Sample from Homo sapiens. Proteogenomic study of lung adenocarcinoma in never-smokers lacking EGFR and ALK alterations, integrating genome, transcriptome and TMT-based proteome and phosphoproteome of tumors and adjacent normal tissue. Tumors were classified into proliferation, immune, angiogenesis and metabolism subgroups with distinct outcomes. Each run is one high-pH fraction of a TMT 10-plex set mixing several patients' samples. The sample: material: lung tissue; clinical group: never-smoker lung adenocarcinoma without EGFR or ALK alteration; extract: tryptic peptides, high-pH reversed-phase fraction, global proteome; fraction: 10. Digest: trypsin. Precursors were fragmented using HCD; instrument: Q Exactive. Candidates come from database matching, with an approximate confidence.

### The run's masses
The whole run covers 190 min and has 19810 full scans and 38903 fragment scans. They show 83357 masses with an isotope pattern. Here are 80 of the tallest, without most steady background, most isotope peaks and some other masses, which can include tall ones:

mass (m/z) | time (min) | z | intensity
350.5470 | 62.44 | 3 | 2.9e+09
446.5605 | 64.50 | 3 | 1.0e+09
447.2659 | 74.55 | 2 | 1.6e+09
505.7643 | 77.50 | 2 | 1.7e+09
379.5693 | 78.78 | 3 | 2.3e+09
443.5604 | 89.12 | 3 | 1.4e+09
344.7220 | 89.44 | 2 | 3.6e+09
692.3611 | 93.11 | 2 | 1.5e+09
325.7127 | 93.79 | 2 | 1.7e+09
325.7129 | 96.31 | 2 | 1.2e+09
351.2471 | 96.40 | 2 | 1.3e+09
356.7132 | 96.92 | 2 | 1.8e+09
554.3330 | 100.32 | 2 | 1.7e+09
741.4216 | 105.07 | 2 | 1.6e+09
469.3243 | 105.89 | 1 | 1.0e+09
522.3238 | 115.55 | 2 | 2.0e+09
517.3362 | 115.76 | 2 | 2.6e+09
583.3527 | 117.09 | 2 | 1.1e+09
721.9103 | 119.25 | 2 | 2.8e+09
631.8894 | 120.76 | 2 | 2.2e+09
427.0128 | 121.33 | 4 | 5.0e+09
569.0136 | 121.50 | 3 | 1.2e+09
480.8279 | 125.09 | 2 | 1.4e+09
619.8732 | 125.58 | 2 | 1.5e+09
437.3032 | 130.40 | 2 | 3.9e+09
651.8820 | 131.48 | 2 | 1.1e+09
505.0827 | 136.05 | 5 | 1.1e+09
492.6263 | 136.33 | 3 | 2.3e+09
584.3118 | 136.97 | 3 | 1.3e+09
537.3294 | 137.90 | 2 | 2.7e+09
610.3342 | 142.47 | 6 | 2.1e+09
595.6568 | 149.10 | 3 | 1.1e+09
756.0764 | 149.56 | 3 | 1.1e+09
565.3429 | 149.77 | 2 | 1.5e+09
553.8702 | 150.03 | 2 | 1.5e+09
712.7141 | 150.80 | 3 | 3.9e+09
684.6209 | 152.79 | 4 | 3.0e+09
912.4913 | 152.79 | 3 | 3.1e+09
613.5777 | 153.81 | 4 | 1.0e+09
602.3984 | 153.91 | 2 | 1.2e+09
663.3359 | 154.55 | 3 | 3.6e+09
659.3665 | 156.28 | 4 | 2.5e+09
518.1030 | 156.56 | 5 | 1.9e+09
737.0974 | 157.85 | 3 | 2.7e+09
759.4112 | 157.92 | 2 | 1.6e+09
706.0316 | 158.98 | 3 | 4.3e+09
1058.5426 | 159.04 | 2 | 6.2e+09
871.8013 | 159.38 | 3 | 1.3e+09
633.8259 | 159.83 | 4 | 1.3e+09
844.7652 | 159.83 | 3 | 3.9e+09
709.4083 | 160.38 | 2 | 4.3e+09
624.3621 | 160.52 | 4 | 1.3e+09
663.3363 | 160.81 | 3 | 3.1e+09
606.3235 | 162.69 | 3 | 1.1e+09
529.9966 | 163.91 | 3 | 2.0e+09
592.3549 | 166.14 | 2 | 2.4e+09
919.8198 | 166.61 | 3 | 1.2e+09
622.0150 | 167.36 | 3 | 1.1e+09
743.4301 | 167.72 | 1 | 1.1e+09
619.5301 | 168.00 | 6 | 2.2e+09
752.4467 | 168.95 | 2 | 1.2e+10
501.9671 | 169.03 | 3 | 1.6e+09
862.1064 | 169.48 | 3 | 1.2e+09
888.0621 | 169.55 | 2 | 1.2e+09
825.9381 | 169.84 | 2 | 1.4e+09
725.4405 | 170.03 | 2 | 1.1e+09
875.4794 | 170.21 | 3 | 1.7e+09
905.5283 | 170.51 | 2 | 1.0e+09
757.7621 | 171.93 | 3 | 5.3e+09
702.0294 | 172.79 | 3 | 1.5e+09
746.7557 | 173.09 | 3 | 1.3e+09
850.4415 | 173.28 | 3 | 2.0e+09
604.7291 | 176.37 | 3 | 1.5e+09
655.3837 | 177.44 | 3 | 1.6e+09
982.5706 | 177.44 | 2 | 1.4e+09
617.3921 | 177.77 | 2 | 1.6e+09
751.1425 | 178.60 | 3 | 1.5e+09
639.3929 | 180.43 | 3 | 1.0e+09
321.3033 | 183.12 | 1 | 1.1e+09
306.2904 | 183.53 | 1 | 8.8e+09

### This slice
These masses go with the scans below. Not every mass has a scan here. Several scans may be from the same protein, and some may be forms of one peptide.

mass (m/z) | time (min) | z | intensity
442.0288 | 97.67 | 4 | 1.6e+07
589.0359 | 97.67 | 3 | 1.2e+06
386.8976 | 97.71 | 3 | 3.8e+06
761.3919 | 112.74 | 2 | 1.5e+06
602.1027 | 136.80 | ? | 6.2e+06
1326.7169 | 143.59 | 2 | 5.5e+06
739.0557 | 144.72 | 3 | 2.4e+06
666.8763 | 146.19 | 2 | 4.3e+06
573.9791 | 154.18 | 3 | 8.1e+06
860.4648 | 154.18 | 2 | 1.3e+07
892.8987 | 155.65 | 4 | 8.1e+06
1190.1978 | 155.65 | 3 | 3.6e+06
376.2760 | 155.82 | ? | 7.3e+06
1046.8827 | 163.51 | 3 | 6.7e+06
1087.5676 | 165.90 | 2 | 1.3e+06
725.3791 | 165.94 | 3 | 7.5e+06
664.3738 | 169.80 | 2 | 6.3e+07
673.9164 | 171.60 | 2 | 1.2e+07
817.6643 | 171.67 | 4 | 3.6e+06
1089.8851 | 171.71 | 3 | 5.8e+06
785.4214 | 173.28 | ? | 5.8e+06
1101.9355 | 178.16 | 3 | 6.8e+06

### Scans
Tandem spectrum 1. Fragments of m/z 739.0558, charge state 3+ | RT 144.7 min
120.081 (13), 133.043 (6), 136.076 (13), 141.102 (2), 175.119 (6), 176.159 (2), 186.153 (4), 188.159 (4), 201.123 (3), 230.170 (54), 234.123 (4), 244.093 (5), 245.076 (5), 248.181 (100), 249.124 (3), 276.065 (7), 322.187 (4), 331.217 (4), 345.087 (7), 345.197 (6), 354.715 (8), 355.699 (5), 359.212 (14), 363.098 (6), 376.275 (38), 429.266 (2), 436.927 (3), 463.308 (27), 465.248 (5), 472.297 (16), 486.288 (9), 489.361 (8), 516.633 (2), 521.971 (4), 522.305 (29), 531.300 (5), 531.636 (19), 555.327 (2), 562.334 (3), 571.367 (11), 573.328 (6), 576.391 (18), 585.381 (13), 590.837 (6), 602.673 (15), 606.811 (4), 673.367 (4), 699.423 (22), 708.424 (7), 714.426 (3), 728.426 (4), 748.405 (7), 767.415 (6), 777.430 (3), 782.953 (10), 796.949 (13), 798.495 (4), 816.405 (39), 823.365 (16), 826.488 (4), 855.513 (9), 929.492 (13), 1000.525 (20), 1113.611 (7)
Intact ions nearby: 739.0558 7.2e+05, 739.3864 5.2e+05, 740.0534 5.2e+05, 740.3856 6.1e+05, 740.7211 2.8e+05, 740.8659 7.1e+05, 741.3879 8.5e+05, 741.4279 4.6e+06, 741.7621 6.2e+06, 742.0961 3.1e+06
Top hit: (+229.16)-AGQSQDLALC(+57.02)DSYISK(+229.16) selected as M+1 (0.99)
Explained peaks:
120.081 13 ?
133.043 6 C(cam) immonium
136.076 13 Y immonium
141.102 2 ?
175.119 6 ?
176.159 2 ?
186.153 4 ?
188.159 4 ?
201.123 3 ?
230.170 54 whole tag
234.123 4 ?
244.093 5 ?
245.076 5 ?
248.181 100 ?
249.124 3 ?
276.065 7 ?
322.187 4 ?
331.217 4 ?
345.087 7 C(+57.02)DS-H2O internal
345.197 6 ?
354.715 8 ?
355.699 5 ?
359.212 14 ?
363.098 6 C(+57.02)DS internal
376.275 38 y1
429.266 2 ?
436.927 3 ?
463.308 27 y2
465.248 5 ?
472.297 16 ?
486.288 9 b3
489.361 8 ?
516.633 2 ?
521.971 4 ?
522.305 29 ?
531.300 5 ?
531.636 19 ?
555.327 2 ?
562.334 3 ?
571.367 11 ?
573.328 6 ?
576.391 18 y3
585.381 13 ?
590.837 6 ?
602.673 15 ?
606.811 4 ?
673.367 4 ?
699.423 22 ?
708.424 7 ?
714.426 3 ?
728.426 4 ?
748.405 7 ?
767.415 6 ?
777.430 3 ?
782.953 10 ?
796.949 13 ?
798.495 4 ?
816.405 39 b6
823.365 16 ?
826.488 4 y5
855.513 9 ?
929.492 13 b7
1000.525 20 b8
1113.611 7 b9

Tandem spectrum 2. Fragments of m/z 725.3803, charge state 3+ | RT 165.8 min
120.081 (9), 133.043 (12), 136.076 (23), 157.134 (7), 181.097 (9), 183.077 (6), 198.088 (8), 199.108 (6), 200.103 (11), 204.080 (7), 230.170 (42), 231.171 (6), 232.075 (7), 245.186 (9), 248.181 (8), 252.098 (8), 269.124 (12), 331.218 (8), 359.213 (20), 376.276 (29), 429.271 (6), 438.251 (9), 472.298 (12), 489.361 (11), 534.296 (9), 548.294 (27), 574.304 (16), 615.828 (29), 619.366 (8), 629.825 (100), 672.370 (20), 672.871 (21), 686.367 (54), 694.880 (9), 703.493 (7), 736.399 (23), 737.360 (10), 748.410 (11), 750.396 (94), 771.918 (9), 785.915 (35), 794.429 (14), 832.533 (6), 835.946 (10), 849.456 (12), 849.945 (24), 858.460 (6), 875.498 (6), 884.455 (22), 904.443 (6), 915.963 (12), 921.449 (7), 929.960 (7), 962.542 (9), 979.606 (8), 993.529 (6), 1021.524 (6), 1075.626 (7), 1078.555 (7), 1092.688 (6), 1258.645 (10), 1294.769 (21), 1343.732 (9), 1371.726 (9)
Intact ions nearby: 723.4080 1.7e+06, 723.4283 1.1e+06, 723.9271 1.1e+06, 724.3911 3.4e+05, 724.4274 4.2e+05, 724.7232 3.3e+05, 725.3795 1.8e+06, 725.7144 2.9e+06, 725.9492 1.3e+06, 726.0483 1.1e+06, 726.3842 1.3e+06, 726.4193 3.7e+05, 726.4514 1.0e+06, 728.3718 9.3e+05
Top hit: (+229.16)-FGGLRDGYYIQAQC(+57.02)AII (0.99)
Explained peaks:
120.081 9 F immonium
133.043 12 C(cam) immonium
136.076 23 Y immonium
157.134 7 ?
181.097 9 ?
183.077 6 ?
198.088 8 ?
199.108 6 ?
200.103 11 QA internal
204.080 7 C(+57.02)A-CO internal
230.170 42 whole tag
231.171 6 ?
232.075 7 C(+57.02)A internal
245.186 9 y2
248.181 8 ?
252.098 8 ?
269.124 12 ?
331.218 8 ?
359.213 20 ?
376.276 29 ?
429.271 6 ?
438.251 9 b6++
472.298 12 ?
489.361 11 ?
534.296 9 ?
548.294 27 b8++
574.304 16 ?
615.828 29 ?
619.366 8 ?
629.825 100 b9++
672.370 20 ?
672.871 21 ?
686.367 54 b10++
694.880 9 ?
703.493 7 ?
736.399 23 ?
737.360 10 ?
748.410 11 ?
750.396 94 b11++
771.918 9 ?
785.915 35 b12++
794.429 14 ?
832.533 6 ?
835.946 10 ?
849.456 12 ?
849.945 24 b13++
858.460 6 b6-NH3
875.498 6 b6
884.455 22 ?
904.443 6 ?
915.963 12 ?
921.449 7 b14-NH3++
929.960 7 b14++
962.542 9 ?
979.606 8 ?
993.529 6 ?
1021.524 6 ?
1075.626 7 ?
1078.555 7 b8-NH3
1092.688 6 ?
1258.645 10 b9
1294.769 21 ?
1343.732 9 a10
1371.726 9 b10

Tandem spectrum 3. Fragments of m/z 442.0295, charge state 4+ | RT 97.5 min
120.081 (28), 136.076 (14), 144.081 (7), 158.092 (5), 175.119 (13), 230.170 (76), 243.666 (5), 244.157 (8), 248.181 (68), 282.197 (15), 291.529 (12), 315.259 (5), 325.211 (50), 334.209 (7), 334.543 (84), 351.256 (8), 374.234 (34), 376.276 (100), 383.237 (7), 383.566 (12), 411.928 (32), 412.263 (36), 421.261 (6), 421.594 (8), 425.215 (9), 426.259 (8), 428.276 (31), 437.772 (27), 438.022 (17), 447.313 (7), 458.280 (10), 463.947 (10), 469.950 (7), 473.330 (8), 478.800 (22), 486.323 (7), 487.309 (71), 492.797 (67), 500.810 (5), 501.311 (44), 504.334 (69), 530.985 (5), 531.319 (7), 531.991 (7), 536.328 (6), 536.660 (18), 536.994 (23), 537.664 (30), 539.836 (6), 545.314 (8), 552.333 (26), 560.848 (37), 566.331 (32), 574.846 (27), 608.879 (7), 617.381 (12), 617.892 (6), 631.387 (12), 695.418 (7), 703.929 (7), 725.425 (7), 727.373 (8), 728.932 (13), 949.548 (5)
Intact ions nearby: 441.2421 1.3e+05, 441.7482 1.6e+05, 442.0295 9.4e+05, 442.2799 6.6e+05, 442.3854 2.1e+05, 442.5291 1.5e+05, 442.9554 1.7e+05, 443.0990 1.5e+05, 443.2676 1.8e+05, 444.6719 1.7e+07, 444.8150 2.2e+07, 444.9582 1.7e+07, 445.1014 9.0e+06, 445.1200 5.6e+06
Top hit: (+229.16)-K(+229.16)REEFIQK(+229.16) (0.95)
Explained peaks:
120.081 28 F immonium
136.076 14 ?
144.081 7 ?
158.092 5 ?
175.119 13 ?
230.170 76 whole tag
243.666 5 ?
244.157 8 y2-NH3++
248.181 68 ?
282.197 15 ?
291.529 12 b3+++
315.259 5 ?
325.211 50 ?
334.209 7 ?
334.543 84 b4+++
351.256 8 ?
374.234 34 y4-NH3++
376.276 100 y1
383.237 7 ?
383.566 12 b5+++
411.928 32 ?
412.263 36 ?
421.261 6 b6+++
421.594 8 b6+++ isotope
425.215 9 ?
426.259 8 ?
428.276 31 b3-NH3++
437.772 27 prec-NH3++++
438.022 17 prec-NH3++++ isotope
447.313 7 ?
458.280 10 ?
463.947 10 b7+++
469.950 7 ?
473.330 8 ?
478.800 22 ?
486.323 7 y2-H2O
487.309 71 y2-NH3
492.797 67 b4-NH3++
500.810 5 ?
501.311 44 b4++
504.334 69 y2
530.985 5 ?
531.319 7 ?
531.991 7 ?
536.328 6 ?
536.660 18 ?
536.994 23 ?
537.664 30 ?
539.836 6 ?
545.314 8 ?
552.333 26 ?
560.848 37 ?
566.331 32 b5-NH3++
574.846 27 b5++
608.879 7 ?
617.381 12 ?
617.892 6 ?
631.387 12 b6++
695.418 7 b7++
703.929 7 ?
725.425 7 ?
727.373 8 ?
728.932 13 ?
949.548 5 ?

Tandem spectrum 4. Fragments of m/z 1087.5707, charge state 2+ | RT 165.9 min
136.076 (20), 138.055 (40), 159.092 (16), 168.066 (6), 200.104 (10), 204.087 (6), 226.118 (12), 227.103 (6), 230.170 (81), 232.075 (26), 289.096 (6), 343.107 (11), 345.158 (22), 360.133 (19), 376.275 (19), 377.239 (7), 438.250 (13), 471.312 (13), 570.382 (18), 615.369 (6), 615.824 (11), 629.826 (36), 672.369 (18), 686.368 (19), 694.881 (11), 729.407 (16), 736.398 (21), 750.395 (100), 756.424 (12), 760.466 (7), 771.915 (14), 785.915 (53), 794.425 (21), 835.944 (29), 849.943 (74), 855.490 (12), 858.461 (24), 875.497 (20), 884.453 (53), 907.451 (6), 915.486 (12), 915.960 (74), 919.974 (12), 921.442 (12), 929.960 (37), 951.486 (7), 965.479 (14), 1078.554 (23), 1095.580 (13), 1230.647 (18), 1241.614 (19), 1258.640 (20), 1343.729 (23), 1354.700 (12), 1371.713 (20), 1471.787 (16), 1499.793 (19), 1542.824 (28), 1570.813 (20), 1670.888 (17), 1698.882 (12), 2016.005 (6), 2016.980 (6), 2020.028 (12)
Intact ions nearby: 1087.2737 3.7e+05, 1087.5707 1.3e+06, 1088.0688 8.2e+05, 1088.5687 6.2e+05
Same neutral mass as scan 2, at another charge and at about the same time. Recurring here: scan 2's b6, b9, b9++, b10++, b11++, b12++, b13++ and b14++.
Top hit: (+229.16)-FGGLRDGYYIQAQC(+57.02)AII (0.99)
Explained peaks:
136.076 20 Y immonium
138.055 40 ?
159.092 16 ?
168.066 6 ?
200.104 10 QA internal
204.087 6 ?
226.118 12 ?
227.103 6 ?
230.170 81 whole tag
232.075 26 C(+57.02)A internal
289.096 6 QC(+57.02) internal
343.107 11 ?
345.158 22 C(+57.02)AI internal
360.133 19 AQC(+57.02) internal
376.275 19 ?
377.239 7 b1
438.250 13 ?
471.312 13 ?
570.382 18 ?
615.369 6 ?
615.824 11 ?
629.826 36 b9++
672.369 18 ?
686.368 19 b10++
694.881 11 ?
729.407 16 ?
736.398 21 ?
750.395 100 b11++
756.424 12 ?
760.466 7 b5
771.915 14 ?
785.915 53 b12++
794.425 21 ?
835.944 29 ?
849.943 74 b13++
855.490 12 ?
858.461 24 b6-NH3
875.497 20 b6
884.453 53 ?
907.451 6 ?
915.486 12 b7-NH3
915.960 74 ?
919.974 12 ?
921.442 12 b14-NH3++
929.960 37 b14++
951.486 7 ?
965.479 14 b15++
1078.554 23 prec-H2O++
1095.580 13 b8
1230.647 18 a9
1241.614 19 b9-NH3
1258.640 20 b9
1343.729 23 ?
1354.700 12 b10-NH3
1371.713 20 ?
1471.787 16 a11
1499.793 19 b11
1542.824 28 a12
1570.813 20 b12
1670.888 17 a13
1698.882 12 b13
2016.005 6 ?
2016.980 6 ?
2020.028 12 ?

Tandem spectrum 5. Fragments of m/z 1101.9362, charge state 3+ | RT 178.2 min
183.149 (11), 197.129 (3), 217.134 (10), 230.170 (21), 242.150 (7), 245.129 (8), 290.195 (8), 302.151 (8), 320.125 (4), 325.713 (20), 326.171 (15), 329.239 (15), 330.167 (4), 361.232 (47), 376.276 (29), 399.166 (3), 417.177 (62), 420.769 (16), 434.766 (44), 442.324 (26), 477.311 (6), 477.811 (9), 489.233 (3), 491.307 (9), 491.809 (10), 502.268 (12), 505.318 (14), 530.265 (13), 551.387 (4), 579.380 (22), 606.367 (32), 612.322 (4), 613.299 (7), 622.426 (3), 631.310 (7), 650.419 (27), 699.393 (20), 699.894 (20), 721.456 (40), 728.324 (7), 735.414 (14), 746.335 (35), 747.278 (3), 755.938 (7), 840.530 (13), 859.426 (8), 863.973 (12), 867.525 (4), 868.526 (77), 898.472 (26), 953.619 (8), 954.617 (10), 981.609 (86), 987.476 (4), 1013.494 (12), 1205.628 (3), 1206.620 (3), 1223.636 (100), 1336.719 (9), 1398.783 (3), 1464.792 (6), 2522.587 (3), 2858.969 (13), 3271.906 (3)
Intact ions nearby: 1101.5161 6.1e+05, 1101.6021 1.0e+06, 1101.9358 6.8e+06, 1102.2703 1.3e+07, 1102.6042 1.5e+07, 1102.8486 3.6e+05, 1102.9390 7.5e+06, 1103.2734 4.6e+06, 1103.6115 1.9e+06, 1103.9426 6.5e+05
Top hit: (+229.16)-VLHAAFIPFGDITDIQIPLDYETEK(+229.16) (0.99)
Explained peaks:
183.149 11 ?
197.129 3 ?
217.134 10 PF-CO internal
230.170 21 whole tag
242.150 7 IQ internal
245.129 8 PF internal
290.195 8 b3++
302.151 8 PFG internal
320.125 4 FGD internal
325.713 20 b4++
326.171 15 PLD internal
329.239 15 b1
330.167 4 DIT internal
361.232 47 b5++
376.276 29 y1
399.166 3 ?
417.177 62 PFGD internal
420.769 16 ?
434.766 44 b6++
442.324 26 b2
477.311 6 ?
477.811 9 ?
489.233 3 PLDY internal
491.307 9 b7++
491.809 10 b7++ isotope
502.268 12 ?
505.318 14 y2
530.265 13 PFGDI internal
551.387 4 a3
579.380 22 b3
606.367 32 y3
612.322 4 y8++
613.299 7 ?
622.426 3 a4
631.310 7 PFGDIT internal
650.419 27 b4
699.393 20 b11++
699.894 20 b11++ isotope
721.456 40 b5
728.324 7 ?
735.414 14 y4
746.335 35 ?
747.278 3 ?
755.938 7 b12++
840.530 13 a6
859.426 8 ?
863.973 12 b14++
867.525 4 ?
868.526 77 b6
898.472 26 y5
953.619 8 a7
954.617 10 ?
981.609 86 b7
987.476 4 ?
1013.494 12 y6
1205.628 3 y8-H2O
1206.620 3 y8-NH3
1223.636 100 y8
1336.719 9 y9
1398.783 3 ?
1464.792 6 y10
2522.587 3 ?
2858.969 13 ?
3271.906 3 ?

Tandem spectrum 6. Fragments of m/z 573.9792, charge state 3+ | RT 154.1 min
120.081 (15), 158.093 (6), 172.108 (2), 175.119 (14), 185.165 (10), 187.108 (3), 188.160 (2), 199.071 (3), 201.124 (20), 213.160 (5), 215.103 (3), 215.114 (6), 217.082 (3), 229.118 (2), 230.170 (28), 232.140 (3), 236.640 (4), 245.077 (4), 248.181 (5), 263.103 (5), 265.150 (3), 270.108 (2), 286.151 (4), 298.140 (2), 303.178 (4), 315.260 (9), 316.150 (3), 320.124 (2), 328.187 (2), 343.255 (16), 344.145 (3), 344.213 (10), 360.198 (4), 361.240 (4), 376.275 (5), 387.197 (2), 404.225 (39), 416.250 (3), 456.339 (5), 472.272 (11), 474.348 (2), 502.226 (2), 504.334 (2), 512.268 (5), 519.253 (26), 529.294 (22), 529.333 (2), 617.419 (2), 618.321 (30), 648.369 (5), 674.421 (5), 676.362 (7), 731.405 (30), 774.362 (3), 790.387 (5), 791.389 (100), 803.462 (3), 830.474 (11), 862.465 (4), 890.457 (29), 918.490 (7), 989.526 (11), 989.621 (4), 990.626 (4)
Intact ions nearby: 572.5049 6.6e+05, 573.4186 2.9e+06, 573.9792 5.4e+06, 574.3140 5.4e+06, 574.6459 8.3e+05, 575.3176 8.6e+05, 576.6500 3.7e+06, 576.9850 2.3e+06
Top hit: (+229.16)-NQGFDVVLVDTAGR (0.99)
Explained peaks:
120.081 15 F immonium
158.093 6 y1-NH3
172.108 2 ?
175.119 14 y1
185.165 10 VL-CO internal
187.108 3 DV-CO internal
188.160 2 ?
199.071 3 DT-H2O internal
201.124 20 ?
213.160 5 VL internal
215.103 3 DV internal
215.114 6 y2-NH3
217.082 3 DT internal
229.118 2 ?
230.170 28 whole tag
232.140 3 y2
236.640 4 ?
245.077 4 ?
248.181 5 ?
263.103 5 FD internal
265.150 3 ?
270.108 2 ?
286.151 4 y3-NH3
298.140 2 VDT-H2O internal
303.178 4 y3
315.260 9 ?
316.150 3 VDT internal
320.124 2 GFD internal
328.187 2 LVD internal
343.255 16 ?
344.145 3 ?
344.213 10 b1
360.198 4 ?
361.240 4 ?
376.275 5 ?
387.197 2 y4-NH3
404.225 39 y4
416.250 3 ?
456.339 5 ?
472.272 11 b2
474.348 2 ?
502.226 2 y5-NH3
504.334 2 ?
512.268 5 b3-NH3
519.253 26 y5
529.294 22 b3
529.333 2 ?
617.419 2 ?
618.321 30 y6
648.369 5 a4
674.421 5 ?
676.362 7 b4
731.405 30 y7
774.362 3 b5-NH3
790.387 5 ?
791.389 100 b5
803.462 3 ?
830.474 11 y8
862.465 4 a6
890.457 29 b6
918.490 7 ?
989.526 11 b7
989.621 4 ?
990.626 4 ?

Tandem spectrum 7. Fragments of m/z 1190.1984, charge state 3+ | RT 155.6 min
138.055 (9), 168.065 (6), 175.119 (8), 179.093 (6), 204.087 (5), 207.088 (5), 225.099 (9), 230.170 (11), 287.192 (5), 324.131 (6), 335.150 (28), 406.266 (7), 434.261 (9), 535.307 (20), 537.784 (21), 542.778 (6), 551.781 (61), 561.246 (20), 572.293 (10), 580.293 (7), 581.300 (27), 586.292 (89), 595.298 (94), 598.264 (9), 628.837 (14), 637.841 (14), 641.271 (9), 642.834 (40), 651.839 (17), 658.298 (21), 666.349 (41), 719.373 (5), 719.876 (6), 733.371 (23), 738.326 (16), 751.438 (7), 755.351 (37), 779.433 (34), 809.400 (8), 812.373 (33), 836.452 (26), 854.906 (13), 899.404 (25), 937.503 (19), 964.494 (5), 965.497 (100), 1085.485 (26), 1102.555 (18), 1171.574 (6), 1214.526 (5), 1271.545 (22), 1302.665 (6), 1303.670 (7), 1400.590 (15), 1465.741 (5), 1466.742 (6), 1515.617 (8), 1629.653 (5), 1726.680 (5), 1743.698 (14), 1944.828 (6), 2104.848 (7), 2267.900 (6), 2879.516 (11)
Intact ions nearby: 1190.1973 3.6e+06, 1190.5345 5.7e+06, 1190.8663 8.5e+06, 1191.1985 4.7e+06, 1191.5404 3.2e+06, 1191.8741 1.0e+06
Top hit: (+229.16)-GFTMIGEHSIYC(+57.02)TVNNDEGEWSGPPPEC(+57.02)R (0.99)
Explained peaks:
138.055 9 ?
168.065 6 ?
175.119 8 y1
179.093 6 ?
204.087 5 ?
207.088 5 HS-H2O internal
225.099 9 HS internal
230.170 11 whole tag
287.192 5 b1
324.131 6 GEH internal
335.150 28 y2
406.266 7 a2
434.261 9 b2
535.307 20 b3
537.784 21 ?
542.778 6 b8-H2O++
551.781 61 b8++
561.246 20 y4
572.293 10 ?
580.293 7 ?
581.300 27 ?
586.292 89 b9-H2O++
595.298 94 b9++
598.264 9 ?
628.837 14 ?
637.841 14 ?
641.271 9 y5-NH3
642.834 40 b10-H2O++
651.839 17 b10++
658.298 21 y5
666.349 41 b4
719.373 5 ?
719.876 6 ?
733.371 23 b11++
738.326 16 y6-NH3
751.438 7 a5
755.351 37 y6
779.433 34 b5
809.400 8 ?
812.373 33 y7
836.452 26 b6
854.906 13 b13-H2O++
899.404 25 y8
937.503 19 a7
964.494 5 ?
965.497 100 b7
1085.485 26 y9
1102.555 18 b8
1171.574 6 b9-H2O
1214.526 5 y10
1271.545 22 y11
1302.665 6 b10
1303.670 7 b10 isotope
1400.590 15 y12
1465.741 5 b11
1466.742 6 b11 isotope
1515.617 8 y13
1629.653 5 y14
1726.680 5 y15-NH3
1743.698 14 y15
1944.828 6 ?
2104.848 7 ?
2267.900 6 ?
2879.516 11 ?

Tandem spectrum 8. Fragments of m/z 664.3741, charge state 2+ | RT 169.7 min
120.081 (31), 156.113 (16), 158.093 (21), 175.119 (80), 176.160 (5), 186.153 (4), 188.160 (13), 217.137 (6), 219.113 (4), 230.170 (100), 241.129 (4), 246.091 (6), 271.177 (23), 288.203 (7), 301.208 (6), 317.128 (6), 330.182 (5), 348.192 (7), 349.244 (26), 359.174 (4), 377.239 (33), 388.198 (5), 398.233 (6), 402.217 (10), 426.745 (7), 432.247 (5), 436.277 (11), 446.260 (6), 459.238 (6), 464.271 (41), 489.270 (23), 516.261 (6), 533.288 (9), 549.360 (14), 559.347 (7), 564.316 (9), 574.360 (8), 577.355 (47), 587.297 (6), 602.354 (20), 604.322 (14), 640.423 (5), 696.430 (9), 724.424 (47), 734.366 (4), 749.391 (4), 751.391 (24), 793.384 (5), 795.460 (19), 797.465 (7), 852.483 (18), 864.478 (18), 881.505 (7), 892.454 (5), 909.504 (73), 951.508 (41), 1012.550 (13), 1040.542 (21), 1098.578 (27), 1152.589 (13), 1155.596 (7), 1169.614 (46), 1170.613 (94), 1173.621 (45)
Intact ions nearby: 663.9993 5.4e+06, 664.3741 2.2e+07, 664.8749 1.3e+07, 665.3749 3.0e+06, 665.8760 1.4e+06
Top hit: (+229.16)-FSLFAGGMLR (0.99)
Explained peaks:
120.081 31 F immonium
156.113 16 ?
158.093 21 y1-NH3
175.119 80 y1
176.160 5 ?
186.153 4 ?
188.160 13 ?
217.137 6 ?
219.113 4 FA internal
230.170 100 whole tag
241.129 4 ?
246.091 6 GGM internal
271.177 23 y2-NH3
288.203 7 y2
301.208 6 ?
317.128 6 AGGM internal
330.182 5 SLF-H2O internal
348.192 7 SLF internal
349.244 26 a1
359.174 4 GGML internal
377.239 33 b1
388.198 5 ?
398.233 6 ?
402.217 10 y3-NH3
426.745 7 ?
432.247 5 ?
436.277 11 a2
446.260 6 b2-H2O
459.238 6 y4-NH3
464.271 41 b2
489.270 23 ?
516.261 6 y5-NH3
533.288 9 y5
549.360 14 a3
559.347 7 b3-H2O
564.316 9 ?
574.360 8 ?
577.355 47 b3
587.297 6 y6-NH3
602.354 20 ?
604.322 14 y6
640.423 5 ?
696.430 9 a4
724.424 47 b4
734.366 4 y7-NH3
749.391 4 ?
751.391 24 y7
793.384 5 ?
795.460 19 b5
797.465 7 ?
852.483 18 b6
864.478 18 y8
881.505 7 a7
892.454 5 ?
909.504 73 b7
951.508 41 y9
1012.550 13 a8
1040.542 21 b8
1098.578 27 ?
1152.589 13 ?
1155.596 7 ?
1169.614 46 ?
1170.613 94 ?
1173.621 45 ?

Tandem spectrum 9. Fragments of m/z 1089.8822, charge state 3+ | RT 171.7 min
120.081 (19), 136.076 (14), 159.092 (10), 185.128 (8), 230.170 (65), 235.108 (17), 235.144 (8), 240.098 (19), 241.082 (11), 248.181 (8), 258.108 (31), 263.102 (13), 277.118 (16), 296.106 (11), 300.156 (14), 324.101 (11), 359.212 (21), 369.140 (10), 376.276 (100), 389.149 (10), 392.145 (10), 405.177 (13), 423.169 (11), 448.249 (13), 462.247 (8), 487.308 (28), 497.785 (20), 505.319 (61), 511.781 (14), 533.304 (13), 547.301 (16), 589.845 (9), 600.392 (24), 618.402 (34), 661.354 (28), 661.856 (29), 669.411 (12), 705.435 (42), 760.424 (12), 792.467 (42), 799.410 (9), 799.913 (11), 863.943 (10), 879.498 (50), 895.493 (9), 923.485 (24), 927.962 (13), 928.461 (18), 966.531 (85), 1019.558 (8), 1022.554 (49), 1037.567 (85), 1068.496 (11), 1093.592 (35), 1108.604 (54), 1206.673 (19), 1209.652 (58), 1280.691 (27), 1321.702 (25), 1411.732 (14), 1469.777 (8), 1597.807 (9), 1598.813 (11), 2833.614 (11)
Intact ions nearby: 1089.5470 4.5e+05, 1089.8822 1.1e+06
Top hit: K(+229.16)ELC(+57.02)YVALDFENEM(+15.99)ATAASSSSLEK(+229.16) (0.45); alternatively EK(+229.16)LC(+57.02)YVALDFENEM(+15.99)ATAASSSSLEK(+229.16) (0.25)
Explained peaks (best match):
120.081 19 F immonium
136.076 14 Y immonium
159.092 10 ?
185.128 8 AL internal
230.170 65 whole tag
235.108 17 DF-CO internal
235.144 8 ?
240.098 19 ?
241.082 11 ?
248.181 8 ?
258.108 31 ?
263.102 13 DF internal
277.118 16 FE internal
296.106 11 C(+57.02)Y-CO internal
300.156 14 ALD internal
324.101 11 C(+57.02)Y internal
359.212 21 ?
369.140 10 ?
376.276 100 y1
389.149 10 ?
392.145 10 DFE internal
405.177 13 ?
423.169 11 C(+57.02)YV internal
448.249 13 ?
462.247 8 b5++
487.308 28 b2
497.785 20 ?
505.319 61 y2
511.781 14 b6++
533.304 13 ?
547.301 16 b7++
589.845 9 ?
600.392 24 b3
618.402 34 y3
661.354 28 b9++
661.856 29 b9++ isotope
669.411 12 ?
705.435 42 y4
760.424 12 b4
792.467 42 y5
799.410 9 b11++
799.913 11 b11++ isotope
863.943 10 ?
879.498 50 y6
895.493 9 a5
923.485 24 b5
927.962 13 ?
928.461 18 ?
966.531 85 y7
1019.558 8 y8-H2O
1022.554 49 b6
1037.567 85 y8
1068.496 11 ?
1093.592 35 b7
1108.604 54 y9
1206.673 19 b8
1209.652 58 y10
1280.691 27 y11
1321.702 25 b9
1411.732 14 ?
1469.777 8 ?
1597.807 9 b11
1598.813 11 b11 isotope
2833.614 11 ?

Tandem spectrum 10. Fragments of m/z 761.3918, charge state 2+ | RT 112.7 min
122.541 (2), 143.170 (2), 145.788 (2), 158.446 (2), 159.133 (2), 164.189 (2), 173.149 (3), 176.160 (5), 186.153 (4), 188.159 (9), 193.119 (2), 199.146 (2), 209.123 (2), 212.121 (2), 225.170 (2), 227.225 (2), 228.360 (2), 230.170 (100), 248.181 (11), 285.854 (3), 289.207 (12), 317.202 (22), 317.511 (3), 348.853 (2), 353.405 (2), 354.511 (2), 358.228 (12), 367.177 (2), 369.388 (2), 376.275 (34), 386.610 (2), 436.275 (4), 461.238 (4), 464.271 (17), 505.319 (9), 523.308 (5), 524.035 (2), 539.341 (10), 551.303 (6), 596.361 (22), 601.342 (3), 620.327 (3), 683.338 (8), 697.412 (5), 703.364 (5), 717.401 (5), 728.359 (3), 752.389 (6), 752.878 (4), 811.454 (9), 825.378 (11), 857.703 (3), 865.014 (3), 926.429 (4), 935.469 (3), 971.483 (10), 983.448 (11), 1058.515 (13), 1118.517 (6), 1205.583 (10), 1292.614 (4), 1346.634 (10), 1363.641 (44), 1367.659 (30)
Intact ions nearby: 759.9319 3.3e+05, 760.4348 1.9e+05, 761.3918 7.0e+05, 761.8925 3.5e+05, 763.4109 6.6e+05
Top hit: (+229.16)-SFSC(+57.02)NTGYK(+229.16) (0.99)
Explained peaks:
122.541 2 ?
143.170 2 ?
145.788 2 ?
158.446 2 ?
159.133 2 ?
164.189 2 ?
173.149 3 ?
176.160 5 ?
186.153 4 ?
188.159 9 ?
193.119 2 ?
199.146 2 ?
209.123 2 ?
212.121 2 ?
225.170 2 ?
227.225 2 ?
228.360 2 ?
230.170 100 whole tag
248.181 11 ?
285.854 3 ?
289.207 12 a1
317.202 22 b1
317.511 3 ?
348.853 2 ?
353.405 2 ?
354.511 2 ?
358.228 12 ?
367.177 2 ?
369.388 2 ?
376.275 34 y1
386.610 2 ?
436.275 4 a2
461.238 4 ?
464.271 17 b2
505.319 9 ?
523.308 5 a3
524.035 2 ?
539.341 10 y2
551.303 6 b3
596.361 22 y3
601.342 3 ?
620.327 3 ?
683.338 8 ?
697.412 5 y4
703.364 5 ?
717.401 5 ?
728.359 3 ?
752.389 6 prec-H2O++
752.878 4 prec-NH3++
811.454 9 y5
825.378 11 b5
857.703 3 ?
865.014 3 ?
926.429 4 b6
935.469 3 ?
971.483 10 y6
983.448 11 b7
1058.515 13 y7
1118.517 6 ?
1205.583 10 y8
1292.614 4 ?
1346.634 10 ?
1363.641 44 ?
1367.659 30 ?

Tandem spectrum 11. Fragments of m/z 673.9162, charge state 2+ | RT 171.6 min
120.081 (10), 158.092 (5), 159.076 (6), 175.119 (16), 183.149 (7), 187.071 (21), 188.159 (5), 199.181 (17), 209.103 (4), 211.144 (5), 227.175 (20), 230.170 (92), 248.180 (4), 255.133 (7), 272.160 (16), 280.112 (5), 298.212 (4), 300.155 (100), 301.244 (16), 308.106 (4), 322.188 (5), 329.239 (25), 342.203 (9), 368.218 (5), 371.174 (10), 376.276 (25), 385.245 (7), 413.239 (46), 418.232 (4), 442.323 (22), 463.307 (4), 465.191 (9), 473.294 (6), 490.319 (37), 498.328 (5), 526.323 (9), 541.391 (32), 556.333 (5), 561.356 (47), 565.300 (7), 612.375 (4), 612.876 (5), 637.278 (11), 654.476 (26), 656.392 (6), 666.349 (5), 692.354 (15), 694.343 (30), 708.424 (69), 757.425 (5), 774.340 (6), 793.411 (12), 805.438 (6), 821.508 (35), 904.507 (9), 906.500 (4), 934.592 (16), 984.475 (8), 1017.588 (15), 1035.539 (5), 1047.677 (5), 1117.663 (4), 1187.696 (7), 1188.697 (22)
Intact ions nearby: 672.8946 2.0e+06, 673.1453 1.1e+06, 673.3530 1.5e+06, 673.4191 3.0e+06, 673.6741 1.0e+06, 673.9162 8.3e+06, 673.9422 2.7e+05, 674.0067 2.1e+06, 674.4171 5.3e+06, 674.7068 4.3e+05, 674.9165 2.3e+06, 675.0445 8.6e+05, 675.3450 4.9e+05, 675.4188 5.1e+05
Top hit: DALLLIFANK(+229.16) (0.85); alternatively DAIILIFANK(+229.16) (0.10)
Explained peaks (best match):
120.081 10 F immonium
158.092 5 ?
159.076 6 a2
175.119 16 ?
183.149 7 ?
187.071 21 b2
188.159 5 ?
199.181 17 LL-CO internal
209.103 4 ?
211.144 5 ?
227.175 20 LL internal
230.170 92 whole tag
248.180 4 ?
255.133 7 ?
272.160 16 a3
280.112 5 ?
298.212 4 ALL internal
300.155 100 b3
301.244 16 ?
308.106 4 ?
322.188 5 ?
329.239 25 ?
342.203 9 ?
368.218 5 ?
371.174 10 ?
376.276 25 y1
385.245 7 a4
413.239 46 b4
418.232 4 ?
442.323 22 ?
463.307 4 ?
465.191 9 ?
473.294 6 y2-NH3
490.319 37 y2
498.328 5 a5
526.323 9 b5
541.391 32 ?
556.333 5 ?
561.356 47 y3
565.300 7 ?
612.375 4 ?
612.876 5 ?
637.278 11 ?
654.476 26 ?
656.392 6 ?
666.349 5 ?
692.354 15 ?
694.343 30 ?
708.424 69 y4
757.425 5 ?
774.340 6 ?
793.411 12 ?
805.438 6 ?
821.508 35 y5
904.507 9 ?
906.500 4 ?
934.592 16 y6
984.475 8 ?
1017.588 15 ?
1035.539 5 ?
1047.677 5 y7
1117.663 4 ?
1187.696 7 ?
1188.697 22 ?

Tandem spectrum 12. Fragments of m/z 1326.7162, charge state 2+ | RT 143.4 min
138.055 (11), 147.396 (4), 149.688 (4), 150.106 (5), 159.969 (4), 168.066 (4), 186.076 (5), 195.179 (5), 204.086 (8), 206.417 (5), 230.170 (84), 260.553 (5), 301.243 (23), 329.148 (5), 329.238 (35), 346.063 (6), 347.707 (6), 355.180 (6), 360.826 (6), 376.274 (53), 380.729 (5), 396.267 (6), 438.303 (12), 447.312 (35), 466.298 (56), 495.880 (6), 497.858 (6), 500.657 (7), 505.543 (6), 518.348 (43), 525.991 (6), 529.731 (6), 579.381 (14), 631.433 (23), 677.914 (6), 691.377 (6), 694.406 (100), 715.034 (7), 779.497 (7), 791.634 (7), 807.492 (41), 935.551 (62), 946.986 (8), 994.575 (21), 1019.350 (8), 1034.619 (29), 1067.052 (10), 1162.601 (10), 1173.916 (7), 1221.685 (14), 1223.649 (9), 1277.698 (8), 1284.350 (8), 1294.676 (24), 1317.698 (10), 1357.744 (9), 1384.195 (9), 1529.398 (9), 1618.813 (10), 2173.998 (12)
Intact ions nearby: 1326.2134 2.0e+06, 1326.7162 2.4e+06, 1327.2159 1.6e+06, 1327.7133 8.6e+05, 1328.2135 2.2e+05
Top hit: (+229.16)-VHLDIQVGEHANDYAEIAAK(+229.16) selected as M+1 (0.99)
Explained peaks:
138.055 11 ?
147.396 4 ?
149.688 4 ?
150.106 5 ?
159.969 4 ?
168.066 4 ?
186.076 5 ?
195.179 5 ?
204.086 8 ?
206.417 5 ?
230.170 84 whole tag
260.553 5 ?
301.243 23 a1
329.148 5 ?
329.238 35 b1
346.063 6 ?
347.707 6 ?
355.180 6 ?
360.826 6 ?
376.274 53 y1
380.729 5 ?
396.267 6 ?
438.303 12 a2
447.312 35 y2
466.298 56 b2
495.880 6 ?
497.858 6 ?
500.657 7 ?
505.543 6 ?
518.348 43 y3
525.991 6 ?
529.731 6 ?
579.381 14 b3
631.433 23 y4
677.914 6 ?
691.377 6 ?
694.406 100 b4
715.034 7 ?
779.497 7 a5
791.634 7 ?
807.492 41 b5
935.551 62 b6
946.986 8 ?
994.575 21 y7
1019.350 8 ?
1034.619 29 b7
1067.052 10 ?
1162.601 10 ?
1173.916 7 ?
1221.685 14 ?
1223.649 9 y9
1277.698 8 ?
1284.350 8 ?
1294.676 24 y10
1317.698 10 prec-NH3++
1357.744 9 b10
1384.195 9 ?
1529.398 9 ?
1618.813 10 ?
2173.998 12 ?

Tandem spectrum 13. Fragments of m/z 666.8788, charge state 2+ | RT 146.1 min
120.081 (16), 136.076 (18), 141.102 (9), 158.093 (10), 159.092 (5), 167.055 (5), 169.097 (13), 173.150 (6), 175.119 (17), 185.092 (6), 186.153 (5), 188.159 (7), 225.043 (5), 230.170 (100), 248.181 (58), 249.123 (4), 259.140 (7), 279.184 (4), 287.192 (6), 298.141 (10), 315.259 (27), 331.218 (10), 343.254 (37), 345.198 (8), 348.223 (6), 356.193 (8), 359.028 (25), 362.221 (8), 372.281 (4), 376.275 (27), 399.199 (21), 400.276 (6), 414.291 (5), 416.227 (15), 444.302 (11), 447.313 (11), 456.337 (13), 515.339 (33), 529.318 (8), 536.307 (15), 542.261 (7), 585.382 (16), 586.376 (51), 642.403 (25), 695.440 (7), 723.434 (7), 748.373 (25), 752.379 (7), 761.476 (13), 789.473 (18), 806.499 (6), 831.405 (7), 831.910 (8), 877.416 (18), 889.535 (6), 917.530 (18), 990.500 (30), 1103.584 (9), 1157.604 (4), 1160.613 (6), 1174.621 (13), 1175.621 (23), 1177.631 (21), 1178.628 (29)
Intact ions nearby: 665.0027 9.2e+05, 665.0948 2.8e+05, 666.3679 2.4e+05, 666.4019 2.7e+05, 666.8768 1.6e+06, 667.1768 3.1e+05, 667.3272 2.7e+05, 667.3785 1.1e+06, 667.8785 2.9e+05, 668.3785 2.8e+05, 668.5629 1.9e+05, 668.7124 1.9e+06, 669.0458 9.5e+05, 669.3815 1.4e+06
Top hit: (+229.16)-ILEGFQPSGR (0.99)
Explained peaks:
120.081 16 F immonium
136.076 18 ?
141.102 9 ?
158.093 10 y1-NH3
159.092 5 ?
167.055 5 ?
169.097 13 ?
173.150 6 ?
175.119 17 y1
185.092 6 ?
186.153 5 ?
188.159 7 ?
225.043 5 ?
230.170 100 whole tag
248.181 58 ?
249.123 4 ?
259.140 7 ?
279.184 4 ?
287.192 6 ?
298.141 10 ?
315.259 27 a1
331.218 10 ?
343.254 37 b1
345.198 8 ?
348.223 6 ?
356.193 8 ?
359.028 25 ?
362.221 8 ?
372.281 4 ?
376.275 27 ?
399.199 21 y4-NH3
400.276 6 ?
414.291 5 ?
416.227 15 y4
444.302 11 ?
447.313 11 ?
456.337 13 b2
515.339 33 ?
529.318 8 ?
536.307 15 ?
542.261 7 ?
585.382 16 b3
586.376 51 ?
642.403 25 b4
695.440 7 ?
723.434 7 ?
748.373 25 y7
752.379 7 ?
761.476 13 a5
789.473 18 b5
806.499 6 ?
831.405 7 ?
831.910 8 ?
877.416 18 y8
889.535 6 a6
917.530 18 b6
990.500 30 y9
1103.584 9 ?
1157.604 4 ?
1160.613 6 ?
1174.621 13 ?
1175.621 23 ?
1177.631 21 ?
1178.628 29 ?

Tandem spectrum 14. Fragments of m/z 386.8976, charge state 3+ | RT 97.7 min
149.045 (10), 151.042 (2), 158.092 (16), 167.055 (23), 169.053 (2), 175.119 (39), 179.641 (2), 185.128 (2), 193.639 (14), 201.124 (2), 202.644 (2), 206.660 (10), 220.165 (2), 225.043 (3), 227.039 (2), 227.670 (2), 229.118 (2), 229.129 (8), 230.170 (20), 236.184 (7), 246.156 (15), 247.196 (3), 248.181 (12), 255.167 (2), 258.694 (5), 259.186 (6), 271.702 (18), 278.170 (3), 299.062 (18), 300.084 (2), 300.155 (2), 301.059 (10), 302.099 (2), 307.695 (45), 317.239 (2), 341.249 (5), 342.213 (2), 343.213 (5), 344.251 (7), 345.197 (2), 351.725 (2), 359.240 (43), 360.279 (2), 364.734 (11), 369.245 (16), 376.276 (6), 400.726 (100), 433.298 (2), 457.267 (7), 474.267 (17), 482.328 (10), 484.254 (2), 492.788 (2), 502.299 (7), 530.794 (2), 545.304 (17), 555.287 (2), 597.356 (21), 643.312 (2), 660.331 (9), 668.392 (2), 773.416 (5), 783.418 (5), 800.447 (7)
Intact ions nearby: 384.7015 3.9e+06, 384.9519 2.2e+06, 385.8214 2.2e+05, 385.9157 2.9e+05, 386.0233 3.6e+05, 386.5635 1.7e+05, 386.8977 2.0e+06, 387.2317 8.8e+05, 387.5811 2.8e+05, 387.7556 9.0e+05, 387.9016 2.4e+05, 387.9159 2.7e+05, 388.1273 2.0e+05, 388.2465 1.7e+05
Top hit: (+229.16)-RLDADLAR (0.99)
Explained peaks:
149.045 10 ?
151.042 2 ?
158.092 16 y1-NH3
167.055 23 ?
169.053 2 ?
175.119 39 y1
179.641 2 ?
185.128 2 LA internal
193.639 14 b1++
201.124 2 LD-CO internal
202.644 2 ?
206.660 10 ?
220.165 2 ?
225.043 3 ?
227.039 2 ?
227.670 2 ?
229.118 2 LD internal
229.129 8 y2-NH3
230.170 20 whole tag
236.184 7 ?
246.156 15 y2
247.196 3 ?
248.181 12 ?
255.167 2 ?
258.694 5 ?
259.186 6 ?
271.702 18 ?
278.170 3 ?
299.062 18 ?
300.084 2 ?
300.155 2 LDA internal
301.059 10 ?
302.099 2 DAD internal
307.695 45 b3++
317.239 2 ?
341.249 5 ?
342.213 2 y3-NH3
343.213 5 b4++
344.251 7 ?
345.197 2 ?
351.725 2 ?
359.240 43 y3
360.279 2 ?
364.734 11 ?
369.245 16 ?
376.276 6 ?
400.726 100 b5++
433.298 2 ?
457.267 7 b6++
474.267 17 y4
482.328 10 b2-NH3
484.254 2 ?
492.788 2 b7++
502.299 7 ?
530.794 2 ?
545.304 17 y5
555.287 2 ?
597.356 21 b3-NH3
643.312 2 ?
660.331 9 y6
668.392 2 b4-NH3
773.416 5 y7
783.418 5 b5-NH3
800.447 7 b5

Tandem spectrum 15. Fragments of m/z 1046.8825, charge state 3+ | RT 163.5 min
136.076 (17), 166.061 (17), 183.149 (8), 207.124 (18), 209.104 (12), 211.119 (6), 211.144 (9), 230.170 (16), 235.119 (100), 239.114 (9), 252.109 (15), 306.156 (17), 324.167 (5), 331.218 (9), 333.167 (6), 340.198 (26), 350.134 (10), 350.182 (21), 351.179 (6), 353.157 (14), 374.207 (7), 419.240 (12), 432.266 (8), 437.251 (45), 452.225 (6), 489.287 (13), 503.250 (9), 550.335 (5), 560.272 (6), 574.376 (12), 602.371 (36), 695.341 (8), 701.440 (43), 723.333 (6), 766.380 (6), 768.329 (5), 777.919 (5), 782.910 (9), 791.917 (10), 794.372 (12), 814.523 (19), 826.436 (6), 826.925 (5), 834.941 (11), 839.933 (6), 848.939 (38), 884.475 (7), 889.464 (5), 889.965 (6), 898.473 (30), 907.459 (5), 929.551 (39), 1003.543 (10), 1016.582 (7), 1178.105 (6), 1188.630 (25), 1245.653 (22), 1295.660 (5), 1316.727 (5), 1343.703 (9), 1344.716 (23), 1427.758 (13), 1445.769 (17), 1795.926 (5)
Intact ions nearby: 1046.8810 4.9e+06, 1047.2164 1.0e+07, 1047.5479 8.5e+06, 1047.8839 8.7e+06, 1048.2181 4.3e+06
Top hit: (+229.16)-TTGIVLDSGDGVTHNVPIYEGYALPHAI (0.99)
Explained peaks:
136.076 17 Y immonium
166.061 17 ?
183.149 8 PI-CO internal
207.124 18 PH-CO internal
209.104 12 HA internal
211.119 6 TH-CO internal
211.144 9 PI internal
230.170 16 whole tag
235.119 100 PH internal
239.114 9 TH internal
252.109 15 HN internal
306.156 17 PHA internal
324.167 5 ?
331.218 9 b1
333.167 6 ?
340.198 26 y3
350.134 10 YEG internal
350.182 21 ?
351.179 6 HNV internal
353.157 14 THN internal
374.207 7 PIY internal
419.240 12 y4-H2O
432.266 8 b2
437.251 45 y4
452.225 6 VTHN internal
489.287 13 b3
503.250 9 PIYE internal
550.335 5 y5
560.272 6 PIYEG internal
574.376 12 a4
602.371 36 b4
695.341 8 ?
701.440 43 b5
723.333 6 PIYEGY internal
766.380 6 ?
768.329 5 ?
777.919 5 ?
782.910 9 b14-H2O++
791.917 10 b14++
794.372 12 ?
814.523 19 b6
826.436 6 ?
826.925 5 ?
834.941 11 ?
839.933 6 b15-H2O++
848.939 38 b15++
884.475 7 ?
889.464 5 b16-H2O++
889.965 6 b16-NH3++
898.473 30 b16++
907.459 5 ?
929.551 39 b7
1003.543 10 b18++
1016.582 7 b8
1178.105 6 b21++
1188.630 25 b10
1245.653 22 b11
1295.660 5 ?
1316.727 5 a12
1343.703 9 y12
1344.716 23 b12
1427.758 13 b13-H2O
1445.769 17 b13
1795.926 5 b16

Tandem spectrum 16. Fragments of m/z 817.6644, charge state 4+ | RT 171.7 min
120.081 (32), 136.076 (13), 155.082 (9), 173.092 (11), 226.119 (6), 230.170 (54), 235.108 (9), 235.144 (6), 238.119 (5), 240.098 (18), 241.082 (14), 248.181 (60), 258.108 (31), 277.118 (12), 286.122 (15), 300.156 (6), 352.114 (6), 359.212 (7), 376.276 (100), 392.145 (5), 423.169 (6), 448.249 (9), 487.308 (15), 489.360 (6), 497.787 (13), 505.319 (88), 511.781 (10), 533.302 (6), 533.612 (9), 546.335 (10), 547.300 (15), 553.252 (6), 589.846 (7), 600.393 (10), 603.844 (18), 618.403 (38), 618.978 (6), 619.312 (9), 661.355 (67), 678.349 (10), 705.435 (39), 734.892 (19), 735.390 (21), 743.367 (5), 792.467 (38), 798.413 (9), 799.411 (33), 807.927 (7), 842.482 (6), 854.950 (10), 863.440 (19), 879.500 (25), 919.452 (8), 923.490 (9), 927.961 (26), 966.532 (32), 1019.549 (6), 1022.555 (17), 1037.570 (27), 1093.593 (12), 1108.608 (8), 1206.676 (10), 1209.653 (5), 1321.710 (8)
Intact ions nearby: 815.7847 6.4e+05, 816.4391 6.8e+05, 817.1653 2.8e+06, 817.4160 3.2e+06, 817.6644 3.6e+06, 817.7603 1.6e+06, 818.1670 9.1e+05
Top hit: EK(+229.16)LC(+57.02)YVALDFENEM(+15.99)ATAASSSSLEK(+229.16) (0.85)
Explained peaks:
120.081 32 F immonium
136.076 13 Y immonium
155.082 9 AT-H2O internal
173.092 11 AT internal
226.119 6 ?
230.170 54 whole tag
235.108 9 ?
235.144 6 ?
238.119 5 ?
240.098 18 ?
241.082 14 ?
248.181 60 ?
258.108 31 ?
277.118 12 FE internal
286.122 15 ?
300.156 6 ALD internal
352.114 6 ?
359.212 7 ?
376.276 100 y1
392.145 5 DFE internal
423.169 6 C(+57.02)YV internal
448.249 9 ?
487.308 15 b2
489.360 6 ?
497.787 13 ?
505.319 88 y2
511.781 10 b6++
533.302 6 ?
533.612 9 ?
546.335 10 ?
547.300 15 b7++
553.252 6 ?
589.846 7 ?
600.393 10 b3
603.844 18 b8++
618.403 38 y3
618.978 6 ?
619.312 9 ?
661.355 67 b9++
678.349 10 ?
705.435 39 y4
734.892 19 b10++
735.390 21 b10++ isotope
743.367 5 ?
792.467 38 y5
798.413 9 ?
799.411 33 b11++
807.927 7 ?
842.482 6 ?
854.950 10 ?
863.440 19 ?
879.500 25 y6
919.452 8 ?
923.490 9 b5
927.961 26 ?
966.532 32 y7
1019.549 6 y8-H2O
1022.555 17 b6
1037.570 27 y8
1093.593 12 b7
1108.608 8 y9
1206.676 10 b8
1209.653 5 y10
1321.710 8 b9

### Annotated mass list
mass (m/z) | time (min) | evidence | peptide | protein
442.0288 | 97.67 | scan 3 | (+229.16)-K(+229.16)REEFIQK(+229.16) | SRPRA
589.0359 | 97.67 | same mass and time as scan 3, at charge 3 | (+229.16)-K(+229.16)REEFIQK(+229.16) | SRPRA
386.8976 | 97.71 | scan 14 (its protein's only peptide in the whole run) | (+229.16)-RLDADLAR | ING5 (rests on one peptide)
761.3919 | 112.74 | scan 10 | (+229.16)-SFSC(+57.02)NTGYK(+229.16) | CD55
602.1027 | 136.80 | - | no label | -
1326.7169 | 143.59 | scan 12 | (+229.16)-VHLDIQVGEHANDYAEIAAK(+229.16) selected as M+1 | TMED9
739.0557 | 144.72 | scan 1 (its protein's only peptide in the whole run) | (+229.16)-AGQSQDLALC(+57.02)DSYISK(+229.16) selected as M+1 | ZFYVE26 (rests on one peptide)
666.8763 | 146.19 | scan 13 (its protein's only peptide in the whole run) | (+229.16)-ILEGFQPSGR | GPLD1 (rests on one peptide)
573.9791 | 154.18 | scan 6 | (+229.16)-NQGFDVVLVDTAGR | SRPRA
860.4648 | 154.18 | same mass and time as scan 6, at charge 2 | (+229.16)-NQGFDVVLVDTAGR | SRPRA
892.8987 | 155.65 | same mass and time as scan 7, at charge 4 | (+229.16)-GFTMIGEHSIYC(+57.02)TVNNDEGEWSGPPPEC(+57.02)R | CD55
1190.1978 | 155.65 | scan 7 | (+229.16)-GFTMIGEHSIYC(+57.02)TVNNDEGEWSGPPPEC(+57.02)R | CD55
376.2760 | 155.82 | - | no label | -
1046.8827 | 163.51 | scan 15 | (+229.16)-TTGIVLDSGDGVTHNVPIYEGYALPHAI | ACTC1 (or a close relative)
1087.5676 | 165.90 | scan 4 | (+229.16)-FGGLRDGYYIQAQC(+57.02)AII | RAN
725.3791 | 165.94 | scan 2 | (+229.16)-FGGLRDGYYIQAQC(+57.02)AII | RAN
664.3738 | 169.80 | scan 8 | (+229.16)-FSLFAGGMLR | TMED9
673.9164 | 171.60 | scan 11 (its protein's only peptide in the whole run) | DALLLIFANK(+229.16) | TRIM23 (or a close relative) (rests on one peptide)
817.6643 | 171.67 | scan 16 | EK(+229.16)LC(+57.02)YVALDFENEM(+15.99)ATAASSSSLEK(+229.16) | ACTC1 (or a close relative)
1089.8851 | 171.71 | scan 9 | K(+229.16)ELC(+57.02)YVALDFENEM(+15.99)ATAASSSSLEK(+229.16) (only a guess) | -
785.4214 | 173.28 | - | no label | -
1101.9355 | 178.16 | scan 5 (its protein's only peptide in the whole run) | (+229.16)-VLHAAFIPFGDITDIQIPLDYETEK(+229.16) | PPIE (rests on one peptide)

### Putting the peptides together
- Scans 3 and 6: 2 peptides of Signal recognition particle receptor subunit alpha (SRPRA, P08240). These scans cover residues 213-220 and 511-524 of its 638 residues.
- Scans 7 and 10: 2 peptides of Complement decay-accelerating factor (CD55, P08174). These scans cover residues 187-195 and 256-284 of its 381 residues.
- Scans 8 and 12: 2 peptides of Transmembrane emp24 domain-containing protein 9 (TMED9, Q9BVK6). These scans cover residues 129-158 of its 235 residues.
- Scans 15 and 16: 2 peptides of Actin, alpha cardiac muscle 1 (ACTC1, P68032). These scans cover residues 150-177 and 216-240 of its 377 residues. Each could also come from a close relative.